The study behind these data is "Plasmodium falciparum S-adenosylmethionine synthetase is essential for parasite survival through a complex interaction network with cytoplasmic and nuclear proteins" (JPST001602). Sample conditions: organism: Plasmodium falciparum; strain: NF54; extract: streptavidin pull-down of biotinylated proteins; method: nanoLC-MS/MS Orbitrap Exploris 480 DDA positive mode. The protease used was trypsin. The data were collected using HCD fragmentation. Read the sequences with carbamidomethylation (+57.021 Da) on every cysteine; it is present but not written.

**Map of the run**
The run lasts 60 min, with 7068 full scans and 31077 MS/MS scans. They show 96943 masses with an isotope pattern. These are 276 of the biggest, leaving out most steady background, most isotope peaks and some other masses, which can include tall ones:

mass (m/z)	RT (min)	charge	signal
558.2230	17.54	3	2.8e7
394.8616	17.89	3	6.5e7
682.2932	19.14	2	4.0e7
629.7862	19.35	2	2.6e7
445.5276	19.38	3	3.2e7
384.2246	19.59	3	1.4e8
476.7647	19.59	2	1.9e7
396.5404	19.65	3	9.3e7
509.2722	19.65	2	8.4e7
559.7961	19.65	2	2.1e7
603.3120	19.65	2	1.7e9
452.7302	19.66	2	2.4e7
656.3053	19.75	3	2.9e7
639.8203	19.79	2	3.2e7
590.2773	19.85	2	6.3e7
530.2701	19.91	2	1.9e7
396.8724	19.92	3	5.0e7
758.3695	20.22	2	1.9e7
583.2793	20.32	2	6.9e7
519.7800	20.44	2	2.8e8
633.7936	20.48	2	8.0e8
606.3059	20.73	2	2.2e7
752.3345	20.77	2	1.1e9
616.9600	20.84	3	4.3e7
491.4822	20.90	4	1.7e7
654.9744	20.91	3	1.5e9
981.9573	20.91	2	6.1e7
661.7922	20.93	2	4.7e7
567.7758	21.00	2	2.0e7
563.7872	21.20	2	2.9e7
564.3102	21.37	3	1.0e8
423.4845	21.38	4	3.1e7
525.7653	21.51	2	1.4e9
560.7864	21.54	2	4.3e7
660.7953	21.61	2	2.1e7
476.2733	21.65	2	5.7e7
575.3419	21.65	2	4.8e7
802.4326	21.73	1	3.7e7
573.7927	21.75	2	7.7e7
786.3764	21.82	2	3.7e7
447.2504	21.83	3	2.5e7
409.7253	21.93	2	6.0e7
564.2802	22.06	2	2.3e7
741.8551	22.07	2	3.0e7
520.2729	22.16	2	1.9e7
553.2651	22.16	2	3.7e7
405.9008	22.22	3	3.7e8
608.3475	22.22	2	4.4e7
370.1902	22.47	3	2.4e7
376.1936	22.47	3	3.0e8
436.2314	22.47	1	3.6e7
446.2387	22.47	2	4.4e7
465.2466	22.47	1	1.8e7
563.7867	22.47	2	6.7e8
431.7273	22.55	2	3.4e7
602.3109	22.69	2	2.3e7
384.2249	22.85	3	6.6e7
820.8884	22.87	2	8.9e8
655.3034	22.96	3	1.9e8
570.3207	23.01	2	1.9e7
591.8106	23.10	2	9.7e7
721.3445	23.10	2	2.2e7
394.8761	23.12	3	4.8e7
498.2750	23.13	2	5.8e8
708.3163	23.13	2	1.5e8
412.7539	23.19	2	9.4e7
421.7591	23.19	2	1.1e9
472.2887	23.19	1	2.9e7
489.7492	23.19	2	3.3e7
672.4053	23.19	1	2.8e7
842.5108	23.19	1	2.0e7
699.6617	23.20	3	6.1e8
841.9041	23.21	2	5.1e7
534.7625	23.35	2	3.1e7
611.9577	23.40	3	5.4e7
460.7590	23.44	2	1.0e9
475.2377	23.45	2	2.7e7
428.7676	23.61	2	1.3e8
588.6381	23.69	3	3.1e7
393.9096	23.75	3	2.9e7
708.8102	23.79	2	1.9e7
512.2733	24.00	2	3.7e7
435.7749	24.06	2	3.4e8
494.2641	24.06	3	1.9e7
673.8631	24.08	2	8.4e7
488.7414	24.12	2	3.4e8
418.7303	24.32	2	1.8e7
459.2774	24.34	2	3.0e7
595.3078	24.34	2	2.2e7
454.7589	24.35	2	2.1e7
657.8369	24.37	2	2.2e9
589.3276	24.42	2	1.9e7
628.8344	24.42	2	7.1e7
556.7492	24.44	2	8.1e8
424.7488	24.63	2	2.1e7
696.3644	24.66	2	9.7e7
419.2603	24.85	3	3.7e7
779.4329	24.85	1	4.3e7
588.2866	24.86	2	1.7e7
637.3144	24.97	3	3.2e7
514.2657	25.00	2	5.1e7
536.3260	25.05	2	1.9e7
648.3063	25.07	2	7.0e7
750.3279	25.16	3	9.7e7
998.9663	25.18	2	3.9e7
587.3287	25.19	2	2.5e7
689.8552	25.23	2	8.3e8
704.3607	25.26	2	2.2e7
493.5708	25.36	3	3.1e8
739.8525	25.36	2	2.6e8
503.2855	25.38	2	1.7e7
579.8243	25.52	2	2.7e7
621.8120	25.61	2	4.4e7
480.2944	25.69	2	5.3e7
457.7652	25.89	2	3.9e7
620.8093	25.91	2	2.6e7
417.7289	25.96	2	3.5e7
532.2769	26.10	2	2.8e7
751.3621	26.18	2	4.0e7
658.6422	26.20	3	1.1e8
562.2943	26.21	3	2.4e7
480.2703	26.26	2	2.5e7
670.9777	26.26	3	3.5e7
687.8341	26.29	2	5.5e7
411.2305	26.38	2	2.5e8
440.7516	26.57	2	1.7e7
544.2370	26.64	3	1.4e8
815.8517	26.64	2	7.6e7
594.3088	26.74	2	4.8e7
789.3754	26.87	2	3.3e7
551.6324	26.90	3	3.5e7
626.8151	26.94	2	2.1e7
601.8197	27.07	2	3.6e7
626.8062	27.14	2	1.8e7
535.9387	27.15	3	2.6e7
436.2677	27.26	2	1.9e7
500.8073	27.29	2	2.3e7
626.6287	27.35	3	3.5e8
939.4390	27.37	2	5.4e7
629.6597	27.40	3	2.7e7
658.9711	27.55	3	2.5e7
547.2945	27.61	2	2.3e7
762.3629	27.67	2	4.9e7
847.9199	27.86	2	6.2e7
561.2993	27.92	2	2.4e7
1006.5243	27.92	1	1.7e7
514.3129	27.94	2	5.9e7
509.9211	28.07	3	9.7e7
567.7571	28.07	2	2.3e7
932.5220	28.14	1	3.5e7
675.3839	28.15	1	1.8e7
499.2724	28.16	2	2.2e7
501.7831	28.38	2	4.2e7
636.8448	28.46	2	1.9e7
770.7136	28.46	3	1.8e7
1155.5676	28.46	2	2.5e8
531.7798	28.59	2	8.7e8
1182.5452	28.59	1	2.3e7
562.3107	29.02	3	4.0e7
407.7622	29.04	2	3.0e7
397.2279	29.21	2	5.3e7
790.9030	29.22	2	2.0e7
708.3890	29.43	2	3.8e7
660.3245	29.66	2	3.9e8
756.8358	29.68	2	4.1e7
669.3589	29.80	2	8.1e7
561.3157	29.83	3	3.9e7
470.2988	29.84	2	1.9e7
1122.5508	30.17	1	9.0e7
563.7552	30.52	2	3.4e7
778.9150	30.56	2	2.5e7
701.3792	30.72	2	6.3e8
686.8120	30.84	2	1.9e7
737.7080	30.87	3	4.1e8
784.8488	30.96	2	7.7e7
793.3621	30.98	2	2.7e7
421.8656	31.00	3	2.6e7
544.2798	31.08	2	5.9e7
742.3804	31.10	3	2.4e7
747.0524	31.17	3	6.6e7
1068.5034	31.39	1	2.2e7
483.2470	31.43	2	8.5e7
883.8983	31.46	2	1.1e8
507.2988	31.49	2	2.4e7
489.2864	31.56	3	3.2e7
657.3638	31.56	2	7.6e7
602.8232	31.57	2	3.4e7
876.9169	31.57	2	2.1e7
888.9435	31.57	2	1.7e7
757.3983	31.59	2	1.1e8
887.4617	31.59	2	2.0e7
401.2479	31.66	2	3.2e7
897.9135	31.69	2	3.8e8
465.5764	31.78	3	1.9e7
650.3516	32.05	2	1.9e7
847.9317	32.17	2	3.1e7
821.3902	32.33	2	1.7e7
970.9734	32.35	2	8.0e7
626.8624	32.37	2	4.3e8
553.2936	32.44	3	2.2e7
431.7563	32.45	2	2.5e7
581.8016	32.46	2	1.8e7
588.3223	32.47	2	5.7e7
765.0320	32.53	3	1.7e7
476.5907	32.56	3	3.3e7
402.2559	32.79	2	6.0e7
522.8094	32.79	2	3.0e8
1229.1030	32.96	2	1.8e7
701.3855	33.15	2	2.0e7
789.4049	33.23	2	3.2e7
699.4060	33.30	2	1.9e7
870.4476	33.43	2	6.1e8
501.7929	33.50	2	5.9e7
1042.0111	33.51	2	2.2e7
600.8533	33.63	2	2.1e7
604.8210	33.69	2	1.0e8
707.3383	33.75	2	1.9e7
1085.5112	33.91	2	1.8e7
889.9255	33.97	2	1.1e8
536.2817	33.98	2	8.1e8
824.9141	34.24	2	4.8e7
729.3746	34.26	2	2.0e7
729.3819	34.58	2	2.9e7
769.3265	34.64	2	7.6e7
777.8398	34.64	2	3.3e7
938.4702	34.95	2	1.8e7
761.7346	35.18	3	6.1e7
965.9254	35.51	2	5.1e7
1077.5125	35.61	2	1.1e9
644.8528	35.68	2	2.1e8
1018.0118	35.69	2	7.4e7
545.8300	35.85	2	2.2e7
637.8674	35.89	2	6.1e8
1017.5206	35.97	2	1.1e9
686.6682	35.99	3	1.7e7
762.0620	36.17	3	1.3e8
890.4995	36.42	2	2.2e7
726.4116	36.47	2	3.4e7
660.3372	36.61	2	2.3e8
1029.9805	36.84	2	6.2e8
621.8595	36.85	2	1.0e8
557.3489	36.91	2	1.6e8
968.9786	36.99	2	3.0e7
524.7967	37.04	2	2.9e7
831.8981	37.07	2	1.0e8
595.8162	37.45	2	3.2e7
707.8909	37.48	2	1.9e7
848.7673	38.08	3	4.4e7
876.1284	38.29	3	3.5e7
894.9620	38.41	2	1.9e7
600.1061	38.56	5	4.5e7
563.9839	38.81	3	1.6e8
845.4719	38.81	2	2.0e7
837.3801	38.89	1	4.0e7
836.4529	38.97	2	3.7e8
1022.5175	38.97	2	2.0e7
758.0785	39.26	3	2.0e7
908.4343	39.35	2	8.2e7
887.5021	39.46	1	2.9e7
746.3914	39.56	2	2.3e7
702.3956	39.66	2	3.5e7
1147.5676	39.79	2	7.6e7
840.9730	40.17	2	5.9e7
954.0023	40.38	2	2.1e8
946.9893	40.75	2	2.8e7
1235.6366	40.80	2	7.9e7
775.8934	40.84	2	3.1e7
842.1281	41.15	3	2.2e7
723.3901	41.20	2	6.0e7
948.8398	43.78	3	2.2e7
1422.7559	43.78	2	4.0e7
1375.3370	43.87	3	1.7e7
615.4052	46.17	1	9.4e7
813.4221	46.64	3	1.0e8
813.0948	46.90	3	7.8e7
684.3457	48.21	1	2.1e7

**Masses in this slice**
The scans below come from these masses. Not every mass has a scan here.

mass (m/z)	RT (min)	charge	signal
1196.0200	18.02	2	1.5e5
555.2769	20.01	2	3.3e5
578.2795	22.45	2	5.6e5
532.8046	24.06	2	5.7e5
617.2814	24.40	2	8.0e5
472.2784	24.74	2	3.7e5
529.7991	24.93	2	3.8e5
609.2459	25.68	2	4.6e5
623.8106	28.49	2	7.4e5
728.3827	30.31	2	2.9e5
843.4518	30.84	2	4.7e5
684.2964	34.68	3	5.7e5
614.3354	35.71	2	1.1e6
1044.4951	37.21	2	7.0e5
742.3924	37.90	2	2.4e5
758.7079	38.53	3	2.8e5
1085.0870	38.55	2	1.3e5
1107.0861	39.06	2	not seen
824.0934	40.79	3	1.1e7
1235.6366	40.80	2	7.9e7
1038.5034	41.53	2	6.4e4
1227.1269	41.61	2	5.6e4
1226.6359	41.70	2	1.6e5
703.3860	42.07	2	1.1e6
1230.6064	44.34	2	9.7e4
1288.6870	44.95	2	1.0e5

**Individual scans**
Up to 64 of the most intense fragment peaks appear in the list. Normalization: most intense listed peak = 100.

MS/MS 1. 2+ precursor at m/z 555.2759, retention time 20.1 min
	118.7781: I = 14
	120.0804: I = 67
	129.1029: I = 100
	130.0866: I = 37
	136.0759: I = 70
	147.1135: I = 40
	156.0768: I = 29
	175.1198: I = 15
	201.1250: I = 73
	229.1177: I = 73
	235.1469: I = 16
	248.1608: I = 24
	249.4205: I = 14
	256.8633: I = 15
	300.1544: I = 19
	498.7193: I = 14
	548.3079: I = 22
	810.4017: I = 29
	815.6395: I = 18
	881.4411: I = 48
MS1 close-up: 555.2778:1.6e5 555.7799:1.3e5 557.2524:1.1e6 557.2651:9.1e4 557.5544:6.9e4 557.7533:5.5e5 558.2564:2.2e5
Sequence: VEAFDSNVTK
Confidence: 75%
Also possible: -
Interpreted peaks: 147.1135 [y1], 248.1608 [y2], 548.3079 [y5], 810.4017 [y7], 881.4411 [y8], 229.1177 [b2], 300.1544 [b3], 129.1029 [y1-H2O], 130.0866 [y1-NH3], 201.1250 [a2], 120.0804 [imm(F)]

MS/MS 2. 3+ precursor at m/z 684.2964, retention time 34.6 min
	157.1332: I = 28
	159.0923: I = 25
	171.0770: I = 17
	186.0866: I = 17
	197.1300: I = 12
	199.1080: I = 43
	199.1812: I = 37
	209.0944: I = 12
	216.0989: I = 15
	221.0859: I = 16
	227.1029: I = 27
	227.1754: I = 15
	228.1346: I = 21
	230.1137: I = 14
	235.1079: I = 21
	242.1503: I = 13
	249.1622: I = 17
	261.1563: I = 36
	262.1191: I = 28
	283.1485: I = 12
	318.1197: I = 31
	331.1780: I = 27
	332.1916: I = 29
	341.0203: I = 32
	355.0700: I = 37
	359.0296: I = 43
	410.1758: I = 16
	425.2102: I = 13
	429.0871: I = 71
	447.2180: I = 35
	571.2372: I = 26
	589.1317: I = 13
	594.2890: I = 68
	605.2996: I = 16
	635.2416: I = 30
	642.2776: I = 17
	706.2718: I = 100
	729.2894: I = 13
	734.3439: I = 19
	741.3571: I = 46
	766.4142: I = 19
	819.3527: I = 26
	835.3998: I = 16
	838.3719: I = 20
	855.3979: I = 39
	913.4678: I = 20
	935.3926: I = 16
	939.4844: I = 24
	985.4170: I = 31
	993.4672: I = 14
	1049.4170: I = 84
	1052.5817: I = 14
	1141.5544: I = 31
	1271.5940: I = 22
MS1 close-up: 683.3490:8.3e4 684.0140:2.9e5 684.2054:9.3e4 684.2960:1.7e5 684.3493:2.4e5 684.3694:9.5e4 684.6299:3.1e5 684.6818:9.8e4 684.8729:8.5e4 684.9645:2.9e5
Sequence: KDDEM(+15.99)ALDDFNFFDANK
Confidence: 99%
Also possible: -
Interpreted peaks: 261.1563 [y2], 332.1916 [y3], 447.2180 [y4], 594.2890 [y5], 741.3571 [y6], 855.3979 [y7], 635.2416 [b5], 318.1197 [b5++], 706.2718 [b6], 819.3527 [b7], 410.1758 [b7++], 1049.4170 [b9], 729.2894 [b12++], 838.3719 [y7-NH3], 227.1029 [b2-NH3], 171.0770 [b3-H2O++], 571.2372 [b5-CH4SO], 186.0866 [int. AN], 262.1191 [int. FN]

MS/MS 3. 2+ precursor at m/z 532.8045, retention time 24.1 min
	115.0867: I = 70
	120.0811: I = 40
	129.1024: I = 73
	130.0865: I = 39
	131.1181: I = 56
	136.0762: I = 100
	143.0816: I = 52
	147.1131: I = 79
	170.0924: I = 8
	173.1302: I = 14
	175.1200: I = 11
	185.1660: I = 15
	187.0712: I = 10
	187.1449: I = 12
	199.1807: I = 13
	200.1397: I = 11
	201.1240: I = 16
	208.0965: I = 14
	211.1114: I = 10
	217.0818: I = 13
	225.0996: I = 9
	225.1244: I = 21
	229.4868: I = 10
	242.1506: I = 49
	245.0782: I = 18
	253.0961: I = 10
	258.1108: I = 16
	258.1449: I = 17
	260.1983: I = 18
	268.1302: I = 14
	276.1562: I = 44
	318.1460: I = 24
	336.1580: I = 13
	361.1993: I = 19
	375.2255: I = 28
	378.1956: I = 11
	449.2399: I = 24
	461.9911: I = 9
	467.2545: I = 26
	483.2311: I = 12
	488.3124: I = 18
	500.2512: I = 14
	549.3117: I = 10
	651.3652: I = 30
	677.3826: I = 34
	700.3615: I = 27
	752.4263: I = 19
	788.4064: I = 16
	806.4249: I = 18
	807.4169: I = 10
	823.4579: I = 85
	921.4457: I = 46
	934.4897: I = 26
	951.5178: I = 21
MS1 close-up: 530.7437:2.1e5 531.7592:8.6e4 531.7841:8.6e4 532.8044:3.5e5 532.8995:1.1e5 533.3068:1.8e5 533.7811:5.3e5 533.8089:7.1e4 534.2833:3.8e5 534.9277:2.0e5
Sequence: IQATYLVEK
Confidence: 99%
Also possible: -
Interpreted peaks: 147.1131 [y1], 276.1562 [y2], 375.2255 [y3], 488.3124 [y4], 752.4263 [y6], 823.4579 [y7], 951.5178 [y8], 242.1506 [b2], 129.1024 [y1-H2O], 130.0865 [y1-NH3], 258.1449 [y2-H2O], 806.4249 [y7-NH3], 934.4897 [y8-NH3], 467.2545 [y8-H2O++], 225.1244 [b2-NH3], 318.1460 [int. ATY-H2O], 336.1580 [int. ATY], 449.2399 [int. ATYL], 136.0762 [imm(Y)]

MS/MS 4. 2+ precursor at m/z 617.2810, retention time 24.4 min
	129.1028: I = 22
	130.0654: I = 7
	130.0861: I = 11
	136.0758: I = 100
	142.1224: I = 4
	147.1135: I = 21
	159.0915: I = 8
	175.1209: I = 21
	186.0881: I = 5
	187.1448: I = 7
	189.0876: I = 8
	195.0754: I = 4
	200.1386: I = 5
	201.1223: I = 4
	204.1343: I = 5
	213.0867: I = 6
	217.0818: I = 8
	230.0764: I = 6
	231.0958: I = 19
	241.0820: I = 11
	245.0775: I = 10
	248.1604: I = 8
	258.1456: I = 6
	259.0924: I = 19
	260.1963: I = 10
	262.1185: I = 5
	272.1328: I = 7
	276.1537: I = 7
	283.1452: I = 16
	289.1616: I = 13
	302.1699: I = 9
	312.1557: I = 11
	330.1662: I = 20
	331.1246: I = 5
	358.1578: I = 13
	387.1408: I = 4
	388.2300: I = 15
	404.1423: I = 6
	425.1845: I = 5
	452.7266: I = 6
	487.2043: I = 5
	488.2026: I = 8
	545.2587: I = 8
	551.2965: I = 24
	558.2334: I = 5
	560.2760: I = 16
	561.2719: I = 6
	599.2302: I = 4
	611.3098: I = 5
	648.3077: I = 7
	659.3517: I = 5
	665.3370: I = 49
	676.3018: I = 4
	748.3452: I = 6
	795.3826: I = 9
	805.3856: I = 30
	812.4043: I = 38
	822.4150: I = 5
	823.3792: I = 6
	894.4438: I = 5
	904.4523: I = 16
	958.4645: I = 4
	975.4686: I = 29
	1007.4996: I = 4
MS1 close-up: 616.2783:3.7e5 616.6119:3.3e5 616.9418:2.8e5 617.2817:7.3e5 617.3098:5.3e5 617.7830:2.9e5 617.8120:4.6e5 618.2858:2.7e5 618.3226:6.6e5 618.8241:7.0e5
Sequence: EEYFNYVNR
Confidence: 99%
Also possible: -
Interpreted peaks: 175.1209 [y1], 289.1616 [y2], 388.2300 [y3], 551.2965 [y4], 276.1537 [y4++], 665.3370 [y5], 812.4043 [y6], 975.4686 [y7], 259.0924 [b2], 272.1328 [y2-NH3], 648.3077 [y5-NH3], 795.3826 [y6-NH3], 241.0820 [b2-H2O], 404.1423 [b3-H2O], 231.0958 [a2], 262.1185 [int. FN], 425.1845 [int. YFN], 136.0758 [imm(Y)]

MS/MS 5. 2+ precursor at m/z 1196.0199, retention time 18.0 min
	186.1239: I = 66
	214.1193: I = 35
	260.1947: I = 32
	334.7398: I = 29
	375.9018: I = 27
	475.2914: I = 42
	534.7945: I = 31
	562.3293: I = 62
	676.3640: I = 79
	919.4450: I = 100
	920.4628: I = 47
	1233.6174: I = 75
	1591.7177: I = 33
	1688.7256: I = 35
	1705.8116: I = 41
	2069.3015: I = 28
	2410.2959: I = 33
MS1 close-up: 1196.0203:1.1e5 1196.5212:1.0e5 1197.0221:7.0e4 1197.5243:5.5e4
Sequence: NVDENNNENDSNLNENSTNLK
Confidence: 90%
Also possible: -
Interpreted peaks: 260.1947 [y2], 475.2914 [y4], 562.3293 [y5], 676.3640 [y6], 919.4450 [y8], 1233.6174 [y11], 1591.7177 [y14], 214.1193 [b2], 1688.7256 [y15-NH3], 186.1239 [a2]

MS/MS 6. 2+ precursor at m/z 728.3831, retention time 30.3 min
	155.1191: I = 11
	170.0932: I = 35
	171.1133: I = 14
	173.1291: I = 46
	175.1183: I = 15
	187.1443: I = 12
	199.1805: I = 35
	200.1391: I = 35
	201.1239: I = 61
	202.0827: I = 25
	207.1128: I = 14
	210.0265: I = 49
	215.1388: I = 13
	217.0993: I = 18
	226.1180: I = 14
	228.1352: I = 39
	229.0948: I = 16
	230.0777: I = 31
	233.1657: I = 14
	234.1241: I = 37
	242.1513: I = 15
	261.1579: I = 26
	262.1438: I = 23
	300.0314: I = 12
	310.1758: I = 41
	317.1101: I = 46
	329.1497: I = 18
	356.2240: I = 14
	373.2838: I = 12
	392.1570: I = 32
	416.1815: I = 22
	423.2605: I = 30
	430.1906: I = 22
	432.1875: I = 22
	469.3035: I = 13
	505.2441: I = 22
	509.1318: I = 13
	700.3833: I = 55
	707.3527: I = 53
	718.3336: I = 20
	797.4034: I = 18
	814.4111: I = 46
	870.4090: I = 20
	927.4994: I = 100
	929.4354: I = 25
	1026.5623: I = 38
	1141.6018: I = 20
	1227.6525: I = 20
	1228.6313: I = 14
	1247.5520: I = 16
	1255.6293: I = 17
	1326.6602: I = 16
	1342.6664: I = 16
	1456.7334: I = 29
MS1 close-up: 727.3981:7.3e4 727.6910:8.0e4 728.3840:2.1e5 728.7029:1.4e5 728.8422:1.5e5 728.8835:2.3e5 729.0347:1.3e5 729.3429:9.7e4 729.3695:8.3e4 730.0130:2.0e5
Sequence: LSNDVLNNYIYK
Confidence: 99%
Also possible: -
Interpreted peaks: 310.1758 [y2], 423.2605 [y3], 814.4111 [y6], 927.4994 [y7], 1026.5623 [y8], 1141.6018 [y9], 1255.6293 [y10], 1342.6664 [y11], 201.1239 [b2], 430.1906 [b4], 173.1291 [a2], 317.1101 [int. SND], 392.1570 [int. NNY], 416.1815 [int. SNDV], 505.2441 [int. LNNY]

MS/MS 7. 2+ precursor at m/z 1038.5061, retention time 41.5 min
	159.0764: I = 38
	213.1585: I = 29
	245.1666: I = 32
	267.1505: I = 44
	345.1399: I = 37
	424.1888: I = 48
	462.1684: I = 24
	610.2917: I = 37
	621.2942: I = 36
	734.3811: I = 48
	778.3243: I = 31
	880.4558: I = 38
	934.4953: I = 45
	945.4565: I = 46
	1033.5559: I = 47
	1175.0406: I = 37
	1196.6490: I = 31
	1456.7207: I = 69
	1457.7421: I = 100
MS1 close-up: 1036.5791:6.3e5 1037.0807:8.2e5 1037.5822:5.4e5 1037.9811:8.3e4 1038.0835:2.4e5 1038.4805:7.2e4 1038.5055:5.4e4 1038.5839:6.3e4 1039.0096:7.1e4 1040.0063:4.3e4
Sequence: SAEGSTSPYYVSLILDDMK
Confidence: 90%
Also possible: -
Interpreted peaks: 621.2942 [y5], 734.3811 [y6], 934.4953 [y8], 1033.5559 [y9], 1456.7207 [y12], 159.0764 [b2], 345.1399 [b4], 424.1888 [int. PYY], 610.2917 [int. PYYVS]

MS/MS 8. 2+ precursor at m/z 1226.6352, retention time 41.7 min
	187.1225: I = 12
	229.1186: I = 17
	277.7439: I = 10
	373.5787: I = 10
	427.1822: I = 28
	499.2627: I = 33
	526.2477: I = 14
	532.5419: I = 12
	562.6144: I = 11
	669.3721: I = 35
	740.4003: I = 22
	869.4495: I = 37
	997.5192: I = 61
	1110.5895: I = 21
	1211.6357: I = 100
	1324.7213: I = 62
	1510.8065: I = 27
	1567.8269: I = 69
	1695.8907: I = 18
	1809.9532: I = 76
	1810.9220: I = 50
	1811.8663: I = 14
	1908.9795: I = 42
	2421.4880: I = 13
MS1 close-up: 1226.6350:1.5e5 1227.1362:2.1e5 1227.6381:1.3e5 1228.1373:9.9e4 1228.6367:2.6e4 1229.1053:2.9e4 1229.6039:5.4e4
Sequence: VEESVVNQGWITLQEAGINLD(-18.01)R
Confidence: 80%
Also possible: -
Interpreted peaks: 499.2627 [y4], 669.3721 [y6], 740.4003 [y7], 869.4495 [y8], 997.5192 [y9], 1110.5895 [y10], 1211.6357 [y11], 1324.7213 [y12], 1510.8065 [y13], 1567.8269 [y14], 1695.8907 [y15], 1809.9532 [y16], 1908.9795 [y17], 229.1186 [b2], 427.1822 [b4-H2O], 526.2477 [b5-H2O]

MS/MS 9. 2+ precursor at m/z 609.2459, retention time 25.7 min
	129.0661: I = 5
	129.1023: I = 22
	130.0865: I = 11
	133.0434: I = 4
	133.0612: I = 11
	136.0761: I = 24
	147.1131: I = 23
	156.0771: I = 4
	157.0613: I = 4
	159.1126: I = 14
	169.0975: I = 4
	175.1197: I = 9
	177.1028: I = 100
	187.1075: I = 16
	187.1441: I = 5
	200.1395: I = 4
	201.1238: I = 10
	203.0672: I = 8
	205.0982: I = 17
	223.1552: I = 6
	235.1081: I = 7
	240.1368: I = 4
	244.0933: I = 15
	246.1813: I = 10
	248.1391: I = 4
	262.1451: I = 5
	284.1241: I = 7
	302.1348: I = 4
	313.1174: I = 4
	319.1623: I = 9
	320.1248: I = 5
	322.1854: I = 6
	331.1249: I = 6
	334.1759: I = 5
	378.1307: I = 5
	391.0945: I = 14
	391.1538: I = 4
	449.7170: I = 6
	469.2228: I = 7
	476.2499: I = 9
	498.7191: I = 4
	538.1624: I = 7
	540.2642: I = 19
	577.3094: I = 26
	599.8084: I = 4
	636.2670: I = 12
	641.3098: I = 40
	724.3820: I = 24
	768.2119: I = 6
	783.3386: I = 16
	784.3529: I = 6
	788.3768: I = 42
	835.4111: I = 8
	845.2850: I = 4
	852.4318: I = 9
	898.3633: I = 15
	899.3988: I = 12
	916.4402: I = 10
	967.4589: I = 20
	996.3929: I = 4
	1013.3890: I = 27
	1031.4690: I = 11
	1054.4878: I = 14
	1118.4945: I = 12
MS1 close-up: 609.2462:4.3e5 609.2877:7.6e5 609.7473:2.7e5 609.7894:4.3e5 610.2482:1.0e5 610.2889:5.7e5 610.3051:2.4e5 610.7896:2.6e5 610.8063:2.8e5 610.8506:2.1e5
Sequence: GFDDFCDDVK
Confidence: 99%
Also possible: -
Interpreted peaks: 147.1131 [y1], 246.1813 [y2], 636.2670 [y5], 783.3386 [y6], 898.3633 [y7], 1013.3890 [y8], 205.0982 [b2], 320.1248 [b3], 129.1023 [y1-H2O], 130.0865 [y1-NH3], 177.1028 [a2], 378.1307 [int. FDD], 391.0945 [int. CDD], 538.1624 [int. DDFC], 133.0434 [imm(C(cam))]

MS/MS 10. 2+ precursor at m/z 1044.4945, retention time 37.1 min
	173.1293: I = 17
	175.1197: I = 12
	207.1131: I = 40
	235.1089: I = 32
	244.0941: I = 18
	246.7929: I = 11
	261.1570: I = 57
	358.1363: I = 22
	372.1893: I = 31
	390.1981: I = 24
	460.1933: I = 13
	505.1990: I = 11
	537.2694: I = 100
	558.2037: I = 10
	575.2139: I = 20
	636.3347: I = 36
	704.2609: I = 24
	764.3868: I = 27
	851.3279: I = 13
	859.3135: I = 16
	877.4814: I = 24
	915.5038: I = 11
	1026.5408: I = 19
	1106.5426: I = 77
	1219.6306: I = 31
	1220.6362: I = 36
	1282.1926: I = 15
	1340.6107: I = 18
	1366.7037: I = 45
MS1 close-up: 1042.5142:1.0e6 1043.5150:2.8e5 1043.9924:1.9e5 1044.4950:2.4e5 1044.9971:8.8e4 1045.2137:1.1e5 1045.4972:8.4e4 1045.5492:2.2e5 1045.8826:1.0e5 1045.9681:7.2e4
Sequence: unknown
Several fragments fit a peptide of similar m/z: YAENNEFINDLQVFENK, charge 2, m/z 1043.99; its peaks: 235.1089 [b2], 261.1570 [y2], 390.1981 [y3], 537.2694 [y4], 636.3347 [y5], 877.4814 [y7], 1106.5426 [y9], 1219.6306 [y10], 1366.7037 [y11]

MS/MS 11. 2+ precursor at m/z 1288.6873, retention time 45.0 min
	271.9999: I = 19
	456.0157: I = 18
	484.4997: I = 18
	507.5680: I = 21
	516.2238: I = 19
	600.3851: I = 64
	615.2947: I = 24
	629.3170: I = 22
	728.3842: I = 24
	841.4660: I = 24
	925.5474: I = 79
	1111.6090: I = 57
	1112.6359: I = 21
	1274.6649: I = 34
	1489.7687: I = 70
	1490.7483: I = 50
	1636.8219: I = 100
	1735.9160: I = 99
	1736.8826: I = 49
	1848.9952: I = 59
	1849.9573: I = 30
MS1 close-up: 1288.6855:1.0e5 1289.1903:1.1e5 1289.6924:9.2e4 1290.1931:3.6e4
Sequence: LTEGDIVIVFSQYGEPIDVNLVR
Confidence: 90%
Also possible: -
Interpreted peaks: 600.3851 [y5], 925.5474 [y8], 1111.6090 [y10], 1274.6649 [y11], 1489.7687 [y13], 1636.8219 [y14], 1735.9160 [y15], 1848.9952 [y16], 516.2238 [b5], 629.3170 [b6], 728.3842 [b7], 841.4660 [b8]

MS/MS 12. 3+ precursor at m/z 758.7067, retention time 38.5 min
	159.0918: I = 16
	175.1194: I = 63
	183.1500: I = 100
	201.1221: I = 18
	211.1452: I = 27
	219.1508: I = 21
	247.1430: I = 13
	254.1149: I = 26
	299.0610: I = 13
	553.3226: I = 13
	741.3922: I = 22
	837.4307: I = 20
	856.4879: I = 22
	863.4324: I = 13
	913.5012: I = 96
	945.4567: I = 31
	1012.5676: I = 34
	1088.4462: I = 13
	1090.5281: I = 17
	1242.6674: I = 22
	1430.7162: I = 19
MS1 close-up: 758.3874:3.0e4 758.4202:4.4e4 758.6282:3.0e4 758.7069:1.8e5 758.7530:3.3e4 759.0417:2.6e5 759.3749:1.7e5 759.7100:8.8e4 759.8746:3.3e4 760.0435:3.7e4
Sequence: SSPISEGWGMTEVGVGFLQHR
Confidence: 90%
Also possible: -
Interpreted peaks: 175.1194 [y1], 553.3226 [y4], 856.4879 [y7], 913.5012 [y8], 1012.5676 [y9], 1242.6674 [y11], 1430.7162 [y13], 837.4307 [y15++], 945.4567 [y17++], 254.1149 [b3-H2O], 183.1500 [int. PI-CO], 201.1221 [int. IS], 211.1452 [int. PI], 159.0918 [imm(W)]

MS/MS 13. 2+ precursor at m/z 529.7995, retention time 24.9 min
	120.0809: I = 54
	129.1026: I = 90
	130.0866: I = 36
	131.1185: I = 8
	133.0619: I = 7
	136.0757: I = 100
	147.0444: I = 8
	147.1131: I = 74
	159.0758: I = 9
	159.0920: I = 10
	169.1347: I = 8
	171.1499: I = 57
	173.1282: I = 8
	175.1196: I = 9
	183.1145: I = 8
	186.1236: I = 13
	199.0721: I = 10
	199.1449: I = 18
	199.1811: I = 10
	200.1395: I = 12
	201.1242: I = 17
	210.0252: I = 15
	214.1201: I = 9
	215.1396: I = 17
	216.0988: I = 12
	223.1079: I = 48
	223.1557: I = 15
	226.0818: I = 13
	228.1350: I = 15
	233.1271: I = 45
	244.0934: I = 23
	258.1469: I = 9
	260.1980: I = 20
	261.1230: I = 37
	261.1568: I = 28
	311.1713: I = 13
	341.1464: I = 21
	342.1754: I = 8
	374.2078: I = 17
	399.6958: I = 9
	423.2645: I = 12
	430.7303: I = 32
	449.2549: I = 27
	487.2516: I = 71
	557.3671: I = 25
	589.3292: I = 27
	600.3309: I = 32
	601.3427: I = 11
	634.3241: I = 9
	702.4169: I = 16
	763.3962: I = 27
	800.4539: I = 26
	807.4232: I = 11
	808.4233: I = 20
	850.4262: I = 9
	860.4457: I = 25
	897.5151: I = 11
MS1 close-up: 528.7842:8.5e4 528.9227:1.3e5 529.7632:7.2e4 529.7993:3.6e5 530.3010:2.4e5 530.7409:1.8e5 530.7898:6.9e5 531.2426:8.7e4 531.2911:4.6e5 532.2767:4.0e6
Sequence: VVPYLPENK
Confidence: 99%
Also possible: -
Interpreted peaks: 147.1131 [y1], 261.1568 [y2], 487.2516 [y4], 600.3309 [y5], 763.3962 [y6], 860.4457 [y7], 430.7303 [y7++], 199.1449 [b2], 129.1026 [y1-H2O], 130.0866 [y1-NH3], 171.1499 [a2], 341.1464 [int. PEN], 374.2078 [int. PYL], 136.0757 [imm(Y)]

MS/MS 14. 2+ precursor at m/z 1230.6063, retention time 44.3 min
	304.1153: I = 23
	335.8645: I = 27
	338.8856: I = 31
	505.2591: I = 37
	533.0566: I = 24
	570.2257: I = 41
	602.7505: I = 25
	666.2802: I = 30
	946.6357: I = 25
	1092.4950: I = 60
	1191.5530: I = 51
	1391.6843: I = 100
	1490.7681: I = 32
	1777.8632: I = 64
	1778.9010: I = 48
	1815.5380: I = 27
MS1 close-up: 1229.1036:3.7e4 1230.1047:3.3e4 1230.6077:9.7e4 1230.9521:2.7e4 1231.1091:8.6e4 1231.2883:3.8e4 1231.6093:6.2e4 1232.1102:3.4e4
Sequence: NPDDQISSLVSLVDNMNITQEK
Confidence: 90%
Also possible: -
Interpreted peaks: 505.2591 [y4], 1092.4950 [y9], 1191.5530 [y10], 1391.6843 [y12], 1490.7681 [y13], 570.2257 [b5], 666.2802 [b6-NH3]

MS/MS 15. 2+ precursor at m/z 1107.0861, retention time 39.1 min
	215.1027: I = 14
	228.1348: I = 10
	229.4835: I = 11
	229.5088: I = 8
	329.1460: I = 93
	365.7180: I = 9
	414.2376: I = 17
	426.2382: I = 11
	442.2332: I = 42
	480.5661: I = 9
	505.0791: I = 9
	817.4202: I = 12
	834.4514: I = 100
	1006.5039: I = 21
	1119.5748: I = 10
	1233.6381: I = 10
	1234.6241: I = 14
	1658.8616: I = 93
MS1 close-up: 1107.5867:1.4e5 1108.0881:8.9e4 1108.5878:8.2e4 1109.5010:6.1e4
Sequence: DVNLLPTNINIGDPGITQYR
Confidence: 90%
Also possible: -
Interpreted peaks: 834.4514 [y7], 1006.5039 [y9], 1119.5748 [y10], 1233.6381 [y11], 1658.8616 [y15], 215.1027 [b2], 329.1460 [b3], 442.2332 [b4], 817.4202 [y7-NH3], 414.2376 [a4], 228.1348 [int. NL], 426.2382 [int. LPTN]

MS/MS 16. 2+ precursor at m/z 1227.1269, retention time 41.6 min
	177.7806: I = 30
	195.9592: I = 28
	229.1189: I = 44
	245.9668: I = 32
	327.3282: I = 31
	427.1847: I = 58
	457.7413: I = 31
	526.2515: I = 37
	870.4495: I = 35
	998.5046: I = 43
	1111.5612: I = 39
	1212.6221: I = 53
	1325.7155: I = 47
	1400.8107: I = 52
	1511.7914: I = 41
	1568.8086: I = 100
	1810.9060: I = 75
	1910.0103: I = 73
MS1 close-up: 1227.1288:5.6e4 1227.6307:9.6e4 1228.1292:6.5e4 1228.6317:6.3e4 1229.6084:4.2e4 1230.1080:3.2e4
Sequence: VEESVVNQGWITLQEAGIN(-17.03)LDR
Confidence: 20%
Also possible: VEESVVNQGWITLQ(-17.03)EAGINLDR - 15%
Interpreted peaks (best match): 998.5046 [y9], 1111.5612 [y10], 1212.6221 [y11], 1325.7155 [y12], 1511.7914 [y13], 1568.8086 [y14], 1810.9060 [y16], 1910.0103 [y17], 229.1189 [b2], 427.1847 [b4-H2O], 526.2515 [b5-H2O]

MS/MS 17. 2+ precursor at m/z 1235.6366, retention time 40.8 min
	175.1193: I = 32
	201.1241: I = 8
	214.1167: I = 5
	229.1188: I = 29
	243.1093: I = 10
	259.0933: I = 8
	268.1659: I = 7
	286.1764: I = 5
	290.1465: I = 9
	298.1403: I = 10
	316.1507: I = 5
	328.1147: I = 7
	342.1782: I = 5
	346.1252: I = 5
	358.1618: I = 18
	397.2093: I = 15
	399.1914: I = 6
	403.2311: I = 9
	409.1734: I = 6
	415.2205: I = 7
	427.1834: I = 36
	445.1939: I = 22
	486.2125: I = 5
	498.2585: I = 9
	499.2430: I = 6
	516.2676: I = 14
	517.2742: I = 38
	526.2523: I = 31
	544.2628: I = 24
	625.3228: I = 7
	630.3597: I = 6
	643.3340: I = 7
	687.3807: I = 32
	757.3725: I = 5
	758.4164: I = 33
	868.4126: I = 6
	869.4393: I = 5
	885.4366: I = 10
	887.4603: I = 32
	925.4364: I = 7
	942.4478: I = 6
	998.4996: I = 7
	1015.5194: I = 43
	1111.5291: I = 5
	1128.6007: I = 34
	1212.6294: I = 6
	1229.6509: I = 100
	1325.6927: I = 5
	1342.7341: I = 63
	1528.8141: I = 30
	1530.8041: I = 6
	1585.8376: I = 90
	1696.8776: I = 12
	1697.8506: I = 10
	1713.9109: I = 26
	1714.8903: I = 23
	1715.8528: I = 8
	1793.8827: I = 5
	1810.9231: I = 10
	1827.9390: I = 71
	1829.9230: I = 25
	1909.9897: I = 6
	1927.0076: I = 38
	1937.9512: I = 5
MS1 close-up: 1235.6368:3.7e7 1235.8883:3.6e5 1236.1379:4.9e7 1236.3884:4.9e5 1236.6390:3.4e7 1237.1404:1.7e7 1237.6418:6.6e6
Sequence: VEESVVNQGWITLQEAGINLDR
Confidence: 99%
Also possible: -
Interpreted peaks: 175.1193 [y1], 290.1465 [y2], 403.2311 [y3], 517.2742 [y4], 630.3597 [y5], 687.3807 [y6], 758.4164 [y7], 887.4603 [y8], 1015.5194 [y9], 1128.6007 [y10], 1229.6509 [y11], 1342.7341 [y12], 1528.8141 [y13], 1585.8376 [y14], 1713.9109 [y15], 1827.9390 [y16], 1927.0076 [y17], 229.1188 [b2], 358.1618 [b3], 445.1939 [b4], 544.2628 [b5], 643.3340 [b6], 757.3725 [b7], 885.4366 [b8], 942.4478 [b9], 998.4996 [y9-NH3], 1212.6294 [y11-NH3], 1696.8776 [y15-NH3], 1810.9231 [y16-NH3], 1909.9897 [y17-NH3], 427.1834 [b4-H2O], 526.2523 [b5-H2O], 625.3228 [b6-H2O], 868.4126 [b8-NH3], 925.4364 [b9-NH3], 201.1241 [a2], 516.2676 [a5], 243.1093 [int. NQ], 259.0933 [int. EE], 268.1659 [int. SVV-H2O], 286.1764 [int. SVV], 298.1403 [int. ESV-H2O], 316.1507 [int. ESV], 328.1147 [int. EES-H2O], 342.1782 [int. VNQ], 346.1252 [int. EES], 415.2205 [int. ESVV], 486.2125 [int. NQGW]

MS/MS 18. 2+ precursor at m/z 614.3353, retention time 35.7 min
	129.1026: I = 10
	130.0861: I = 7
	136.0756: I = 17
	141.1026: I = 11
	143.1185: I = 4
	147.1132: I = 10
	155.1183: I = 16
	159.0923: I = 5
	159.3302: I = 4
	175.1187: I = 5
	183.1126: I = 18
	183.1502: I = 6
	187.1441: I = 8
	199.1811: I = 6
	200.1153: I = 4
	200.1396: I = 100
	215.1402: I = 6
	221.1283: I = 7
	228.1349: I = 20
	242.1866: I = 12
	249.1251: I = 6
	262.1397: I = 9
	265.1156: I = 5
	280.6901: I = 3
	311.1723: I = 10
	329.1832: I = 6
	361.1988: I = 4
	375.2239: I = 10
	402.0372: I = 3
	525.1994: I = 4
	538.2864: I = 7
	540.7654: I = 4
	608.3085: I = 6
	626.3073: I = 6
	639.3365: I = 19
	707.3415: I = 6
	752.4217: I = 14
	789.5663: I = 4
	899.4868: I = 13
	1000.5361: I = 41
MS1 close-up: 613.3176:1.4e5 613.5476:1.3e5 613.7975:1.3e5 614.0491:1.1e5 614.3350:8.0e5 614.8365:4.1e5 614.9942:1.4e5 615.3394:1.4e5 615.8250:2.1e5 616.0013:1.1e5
Sequence: NITFITYLDK
Confidence: 99%
Also possible: -
Interpreted peaks: 147.1132 [y1], 262.1397 [y2], 375.2239 [y3], 538.2864 [y4], 639.3365 [y5], 752.4217 [y6], 899.4868 [y7], 1000.5361 [y8], 228.1349 [b2], 329.1832 [b3], 129.1026 [y1-H2O], 130.0861 [y1-NH3], 311.1723 [b3-H2O], 200.1396 [a2], 187.1441 [int. IT-CO], 215.1402 [int. IT], 221.1283 [int. TF-CO], 249.1251 [int. TF], 136.0756 [imm(Y)]

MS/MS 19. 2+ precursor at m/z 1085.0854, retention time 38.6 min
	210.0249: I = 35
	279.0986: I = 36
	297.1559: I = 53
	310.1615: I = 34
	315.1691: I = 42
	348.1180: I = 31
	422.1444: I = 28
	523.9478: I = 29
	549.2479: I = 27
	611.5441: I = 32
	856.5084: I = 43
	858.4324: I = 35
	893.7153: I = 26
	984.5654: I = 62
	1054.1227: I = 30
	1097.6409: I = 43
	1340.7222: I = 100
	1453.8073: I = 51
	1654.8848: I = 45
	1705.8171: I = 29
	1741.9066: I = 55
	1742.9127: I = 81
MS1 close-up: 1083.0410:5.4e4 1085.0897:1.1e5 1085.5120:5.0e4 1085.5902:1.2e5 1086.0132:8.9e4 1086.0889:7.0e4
Sequence: INSLSSNINEIQEK(+226.08)IIK
Confidence: 85%
Also possible: INSLSSNINEIQEKIIK(+226.08) - 5%
Interpreted peaks (best match): 856.5084 [y5], 984.5654 [y6], 1097.6409 [y7], 1340.7222 [y9], 1453.8073 [y10], 1654.8848 [y12], 1741.9066 [y13], 315.1691 [b3], 297.1559 [b3-H2O], 1742.9127 [y13 isotope]

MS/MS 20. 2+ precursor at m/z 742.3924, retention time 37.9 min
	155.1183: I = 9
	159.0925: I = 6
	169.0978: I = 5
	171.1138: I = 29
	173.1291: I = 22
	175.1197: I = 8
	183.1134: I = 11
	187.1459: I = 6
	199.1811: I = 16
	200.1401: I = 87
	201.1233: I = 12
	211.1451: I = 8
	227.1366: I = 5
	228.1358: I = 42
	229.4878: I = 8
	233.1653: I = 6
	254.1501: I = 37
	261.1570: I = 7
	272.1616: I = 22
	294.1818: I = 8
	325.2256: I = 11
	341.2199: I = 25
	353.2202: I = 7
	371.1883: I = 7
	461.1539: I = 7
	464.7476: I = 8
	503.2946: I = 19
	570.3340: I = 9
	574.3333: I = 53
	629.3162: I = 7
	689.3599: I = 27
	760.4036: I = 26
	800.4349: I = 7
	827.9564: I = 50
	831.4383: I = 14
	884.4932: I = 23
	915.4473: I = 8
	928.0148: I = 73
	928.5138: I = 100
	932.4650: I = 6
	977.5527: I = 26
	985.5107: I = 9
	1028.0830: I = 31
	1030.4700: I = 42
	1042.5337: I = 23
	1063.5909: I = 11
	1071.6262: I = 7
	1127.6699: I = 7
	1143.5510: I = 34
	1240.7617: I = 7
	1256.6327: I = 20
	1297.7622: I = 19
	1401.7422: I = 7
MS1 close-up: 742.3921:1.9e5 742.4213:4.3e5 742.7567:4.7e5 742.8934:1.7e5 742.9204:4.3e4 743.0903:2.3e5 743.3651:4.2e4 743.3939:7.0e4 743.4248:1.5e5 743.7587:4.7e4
Sequence: unknown

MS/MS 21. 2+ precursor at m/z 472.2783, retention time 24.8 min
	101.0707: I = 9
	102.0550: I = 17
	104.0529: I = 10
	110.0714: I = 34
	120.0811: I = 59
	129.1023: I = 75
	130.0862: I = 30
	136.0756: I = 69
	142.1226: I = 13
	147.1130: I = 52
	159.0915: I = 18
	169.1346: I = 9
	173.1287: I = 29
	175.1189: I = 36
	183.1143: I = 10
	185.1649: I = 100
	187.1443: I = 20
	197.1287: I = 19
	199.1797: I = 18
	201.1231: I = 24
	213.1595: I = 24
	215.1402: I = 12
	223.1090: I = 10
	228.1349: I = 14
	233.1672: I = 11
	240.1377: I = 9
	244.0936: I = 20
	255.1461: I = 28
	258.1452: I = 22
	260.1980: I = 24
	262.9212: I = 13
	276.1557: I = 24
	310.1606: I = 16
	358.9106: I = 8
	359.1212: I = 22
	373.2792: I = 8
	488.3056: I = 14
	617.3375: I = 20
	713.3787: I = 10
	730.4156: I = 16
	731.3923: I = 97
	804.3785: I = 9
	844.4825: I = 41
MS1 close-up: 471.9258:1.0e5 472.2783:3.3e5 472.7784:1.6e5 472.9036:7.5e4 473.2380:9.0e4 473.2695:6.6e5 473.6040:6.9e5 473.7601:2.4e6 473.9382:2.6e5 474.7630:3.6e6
Sequence: VLNEDIIK
Confidence: 99%
Also possible: -
Interpreted peaks: 147.1130 [y1], 260.1980 [y2], 373.2792 [y3], 488.3056 [y4], 731.3923 [y6], 844.4825 [y7], 213.1595 [b2], 129.1023 [y1-H2O], 130.0862 [y1-NH3], 713.3787 [y6-H2O], 185.1649 [a2], 359.1212 [int. NED], 102.0550 [imm(E)]

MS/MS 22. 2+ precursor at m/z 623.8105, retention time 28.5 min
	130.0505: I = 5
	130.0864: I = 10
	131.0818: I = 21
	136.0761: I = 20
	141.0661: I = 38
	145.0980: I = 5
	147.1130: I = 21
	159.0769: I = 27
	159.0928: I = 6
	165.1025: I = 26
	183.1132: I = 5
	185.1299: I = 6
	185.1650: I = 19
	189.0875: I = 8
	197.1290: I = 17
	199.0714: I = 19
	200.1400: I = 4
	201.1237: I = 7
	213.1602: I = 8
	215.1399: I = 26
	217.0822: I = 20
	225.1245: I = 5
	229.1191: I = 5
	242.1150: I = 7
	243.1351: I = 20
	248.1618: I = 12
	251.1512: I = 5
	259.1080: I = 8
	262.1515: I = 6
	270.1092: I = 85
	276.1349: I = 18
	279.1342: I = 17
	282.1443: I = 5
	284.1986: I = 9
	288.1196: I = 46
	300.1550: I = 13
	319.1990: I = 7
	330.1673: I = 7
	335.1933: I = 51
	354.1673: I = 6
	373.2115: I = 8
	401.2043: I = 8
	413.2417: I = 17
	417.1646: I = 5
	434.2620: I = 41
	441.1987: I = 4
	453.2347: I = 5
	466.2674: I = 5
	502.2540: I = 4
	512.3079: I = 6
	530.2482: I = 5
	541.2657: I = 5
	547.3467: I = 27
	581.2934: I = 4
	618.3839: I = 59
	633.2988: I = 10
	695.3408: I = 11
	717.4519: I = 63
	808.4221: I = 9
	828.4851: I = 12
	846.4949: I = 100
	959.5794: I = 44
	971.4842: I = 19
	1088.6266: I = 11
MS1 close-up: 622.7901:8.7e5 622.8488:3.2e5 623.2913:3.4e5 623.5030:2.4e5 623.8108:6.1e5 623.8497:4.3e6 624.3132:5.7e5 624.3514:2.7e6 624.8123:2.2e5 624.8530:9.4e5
Sequence: FQYINDFTAK
Confidence: 90%
Also possible: -
Interpreted peaks: 147.1130 [y1], 319.1990 [y3], 466.2674 [y4], 581.2934 [y5], 695.3408 [y6], 808.4221 [y7], 971.4842 [y8], 276.1349 [b2], 130.0864 [y1-NH3], 200.1400 [y2-H2O], 201.1237 [y2-NH3], 282.1443 [y5-H2O++], 541.2657 [y9-H2O++], 259.1080 [b2-NH3], 136.0761 [imm(Y)]
Likely also present: ASEIEVAIVSTK, charge 2, m/z 623.85; its peaks: 159.0769 [b2], 248.1618 [y2], 288.1196 [b3], 335.1933 [y3], 401.2043 [b4], 434.2620 [y4], 530.2482 [b5], 547.3467 [y5], 618.3839 [y6], 717.4519 [y7], 846.4949 [y8], 959.5794 [y9], 1088.6266 [y10]

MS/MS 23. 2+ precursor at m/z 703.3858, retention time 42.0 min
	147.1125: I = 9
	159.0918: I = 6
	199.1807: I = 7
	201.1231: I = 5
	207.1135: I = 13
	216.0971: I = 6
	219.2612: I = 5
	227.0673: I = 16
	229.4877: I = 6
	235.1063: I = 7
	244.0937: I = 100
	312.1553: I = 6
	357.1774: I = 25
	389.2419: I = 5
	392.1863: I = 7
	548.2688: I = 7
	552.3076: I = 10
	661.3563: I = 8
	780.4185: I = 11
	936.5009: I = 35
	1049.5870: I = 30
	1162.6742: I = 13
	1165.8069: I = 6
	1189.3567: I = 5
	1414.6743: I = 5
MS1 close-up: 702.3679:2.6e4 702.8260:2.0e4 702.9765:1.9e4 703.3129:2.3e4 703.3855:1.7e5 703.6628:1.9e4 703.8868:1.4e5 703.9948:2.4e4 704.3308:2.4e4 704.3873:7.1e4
Sequence: DQILGVLDYLEK
Confidence: 99%
Also possible: -
Interpreted peaks: 147.1125 [y1], 389.2419 [y3], 552.3076 [y4], 780.4185 [y6], 936.5009 [y8], 1049.5870 [y9], 1162.6742 [y10], 244.0937 [b2], 357.1774 [b3], 227.0673 [b2-NH3], 216.0971 [a2]

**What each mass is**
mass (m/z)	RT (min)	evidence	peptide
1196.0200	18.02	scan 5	NVDENNNENDSNLNENSTNLK
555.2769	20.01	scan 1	VEAFDSNVTK (uncertain)
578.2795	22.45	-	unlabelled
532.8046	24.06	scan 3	IQATYLVEK
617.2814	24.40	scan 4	EEYFNYVNR
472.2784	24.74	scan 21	VLNEDIIK
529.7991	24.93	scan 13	VVPYLPENK
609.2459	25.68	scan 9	GFDDFCDDVK
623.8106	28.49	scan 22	FQYINDFTAK
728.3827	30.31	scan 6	LSNDVLNNYIYK
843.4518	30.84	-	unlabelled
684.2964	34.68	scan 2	KDDEM(+15.99)ALDDFNFFDANK
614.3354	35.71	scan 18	NITFITYLDK
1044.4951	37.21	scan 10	unlabelled
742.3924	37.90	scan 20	unlabelled
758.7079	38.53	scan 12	SSPISEGWGMTEVGVGFLQHR
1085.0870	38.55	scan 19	INSLSSNINEIQEK(+226.08)IIK (site uncertain)
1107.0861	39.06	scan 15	DVNLLPTNINIGDPGITQYR
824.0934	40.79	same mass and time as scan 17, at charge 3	VEESVVNQGWITLQEAGINLDR
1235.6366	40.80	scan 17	VEESVVNQGWITLQEAGINLDR
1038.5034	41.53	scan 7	SAEGSTSPYYVSLILDDMK
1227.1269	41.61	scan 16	VEESVVNQGWITLQEAGIN(-17.03)LDR (only a guess)
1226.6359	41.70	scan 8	VEESVVNQGWITLQEAGINLD(-18.01)R (uncertain)
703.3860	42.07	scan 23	DQILGVLDYLEK
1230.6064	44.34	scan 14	NPDDQISSLVSLVDNMNITQEK
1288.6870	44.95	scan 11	LTEGDIVIVFSQYGEPIDVNLVR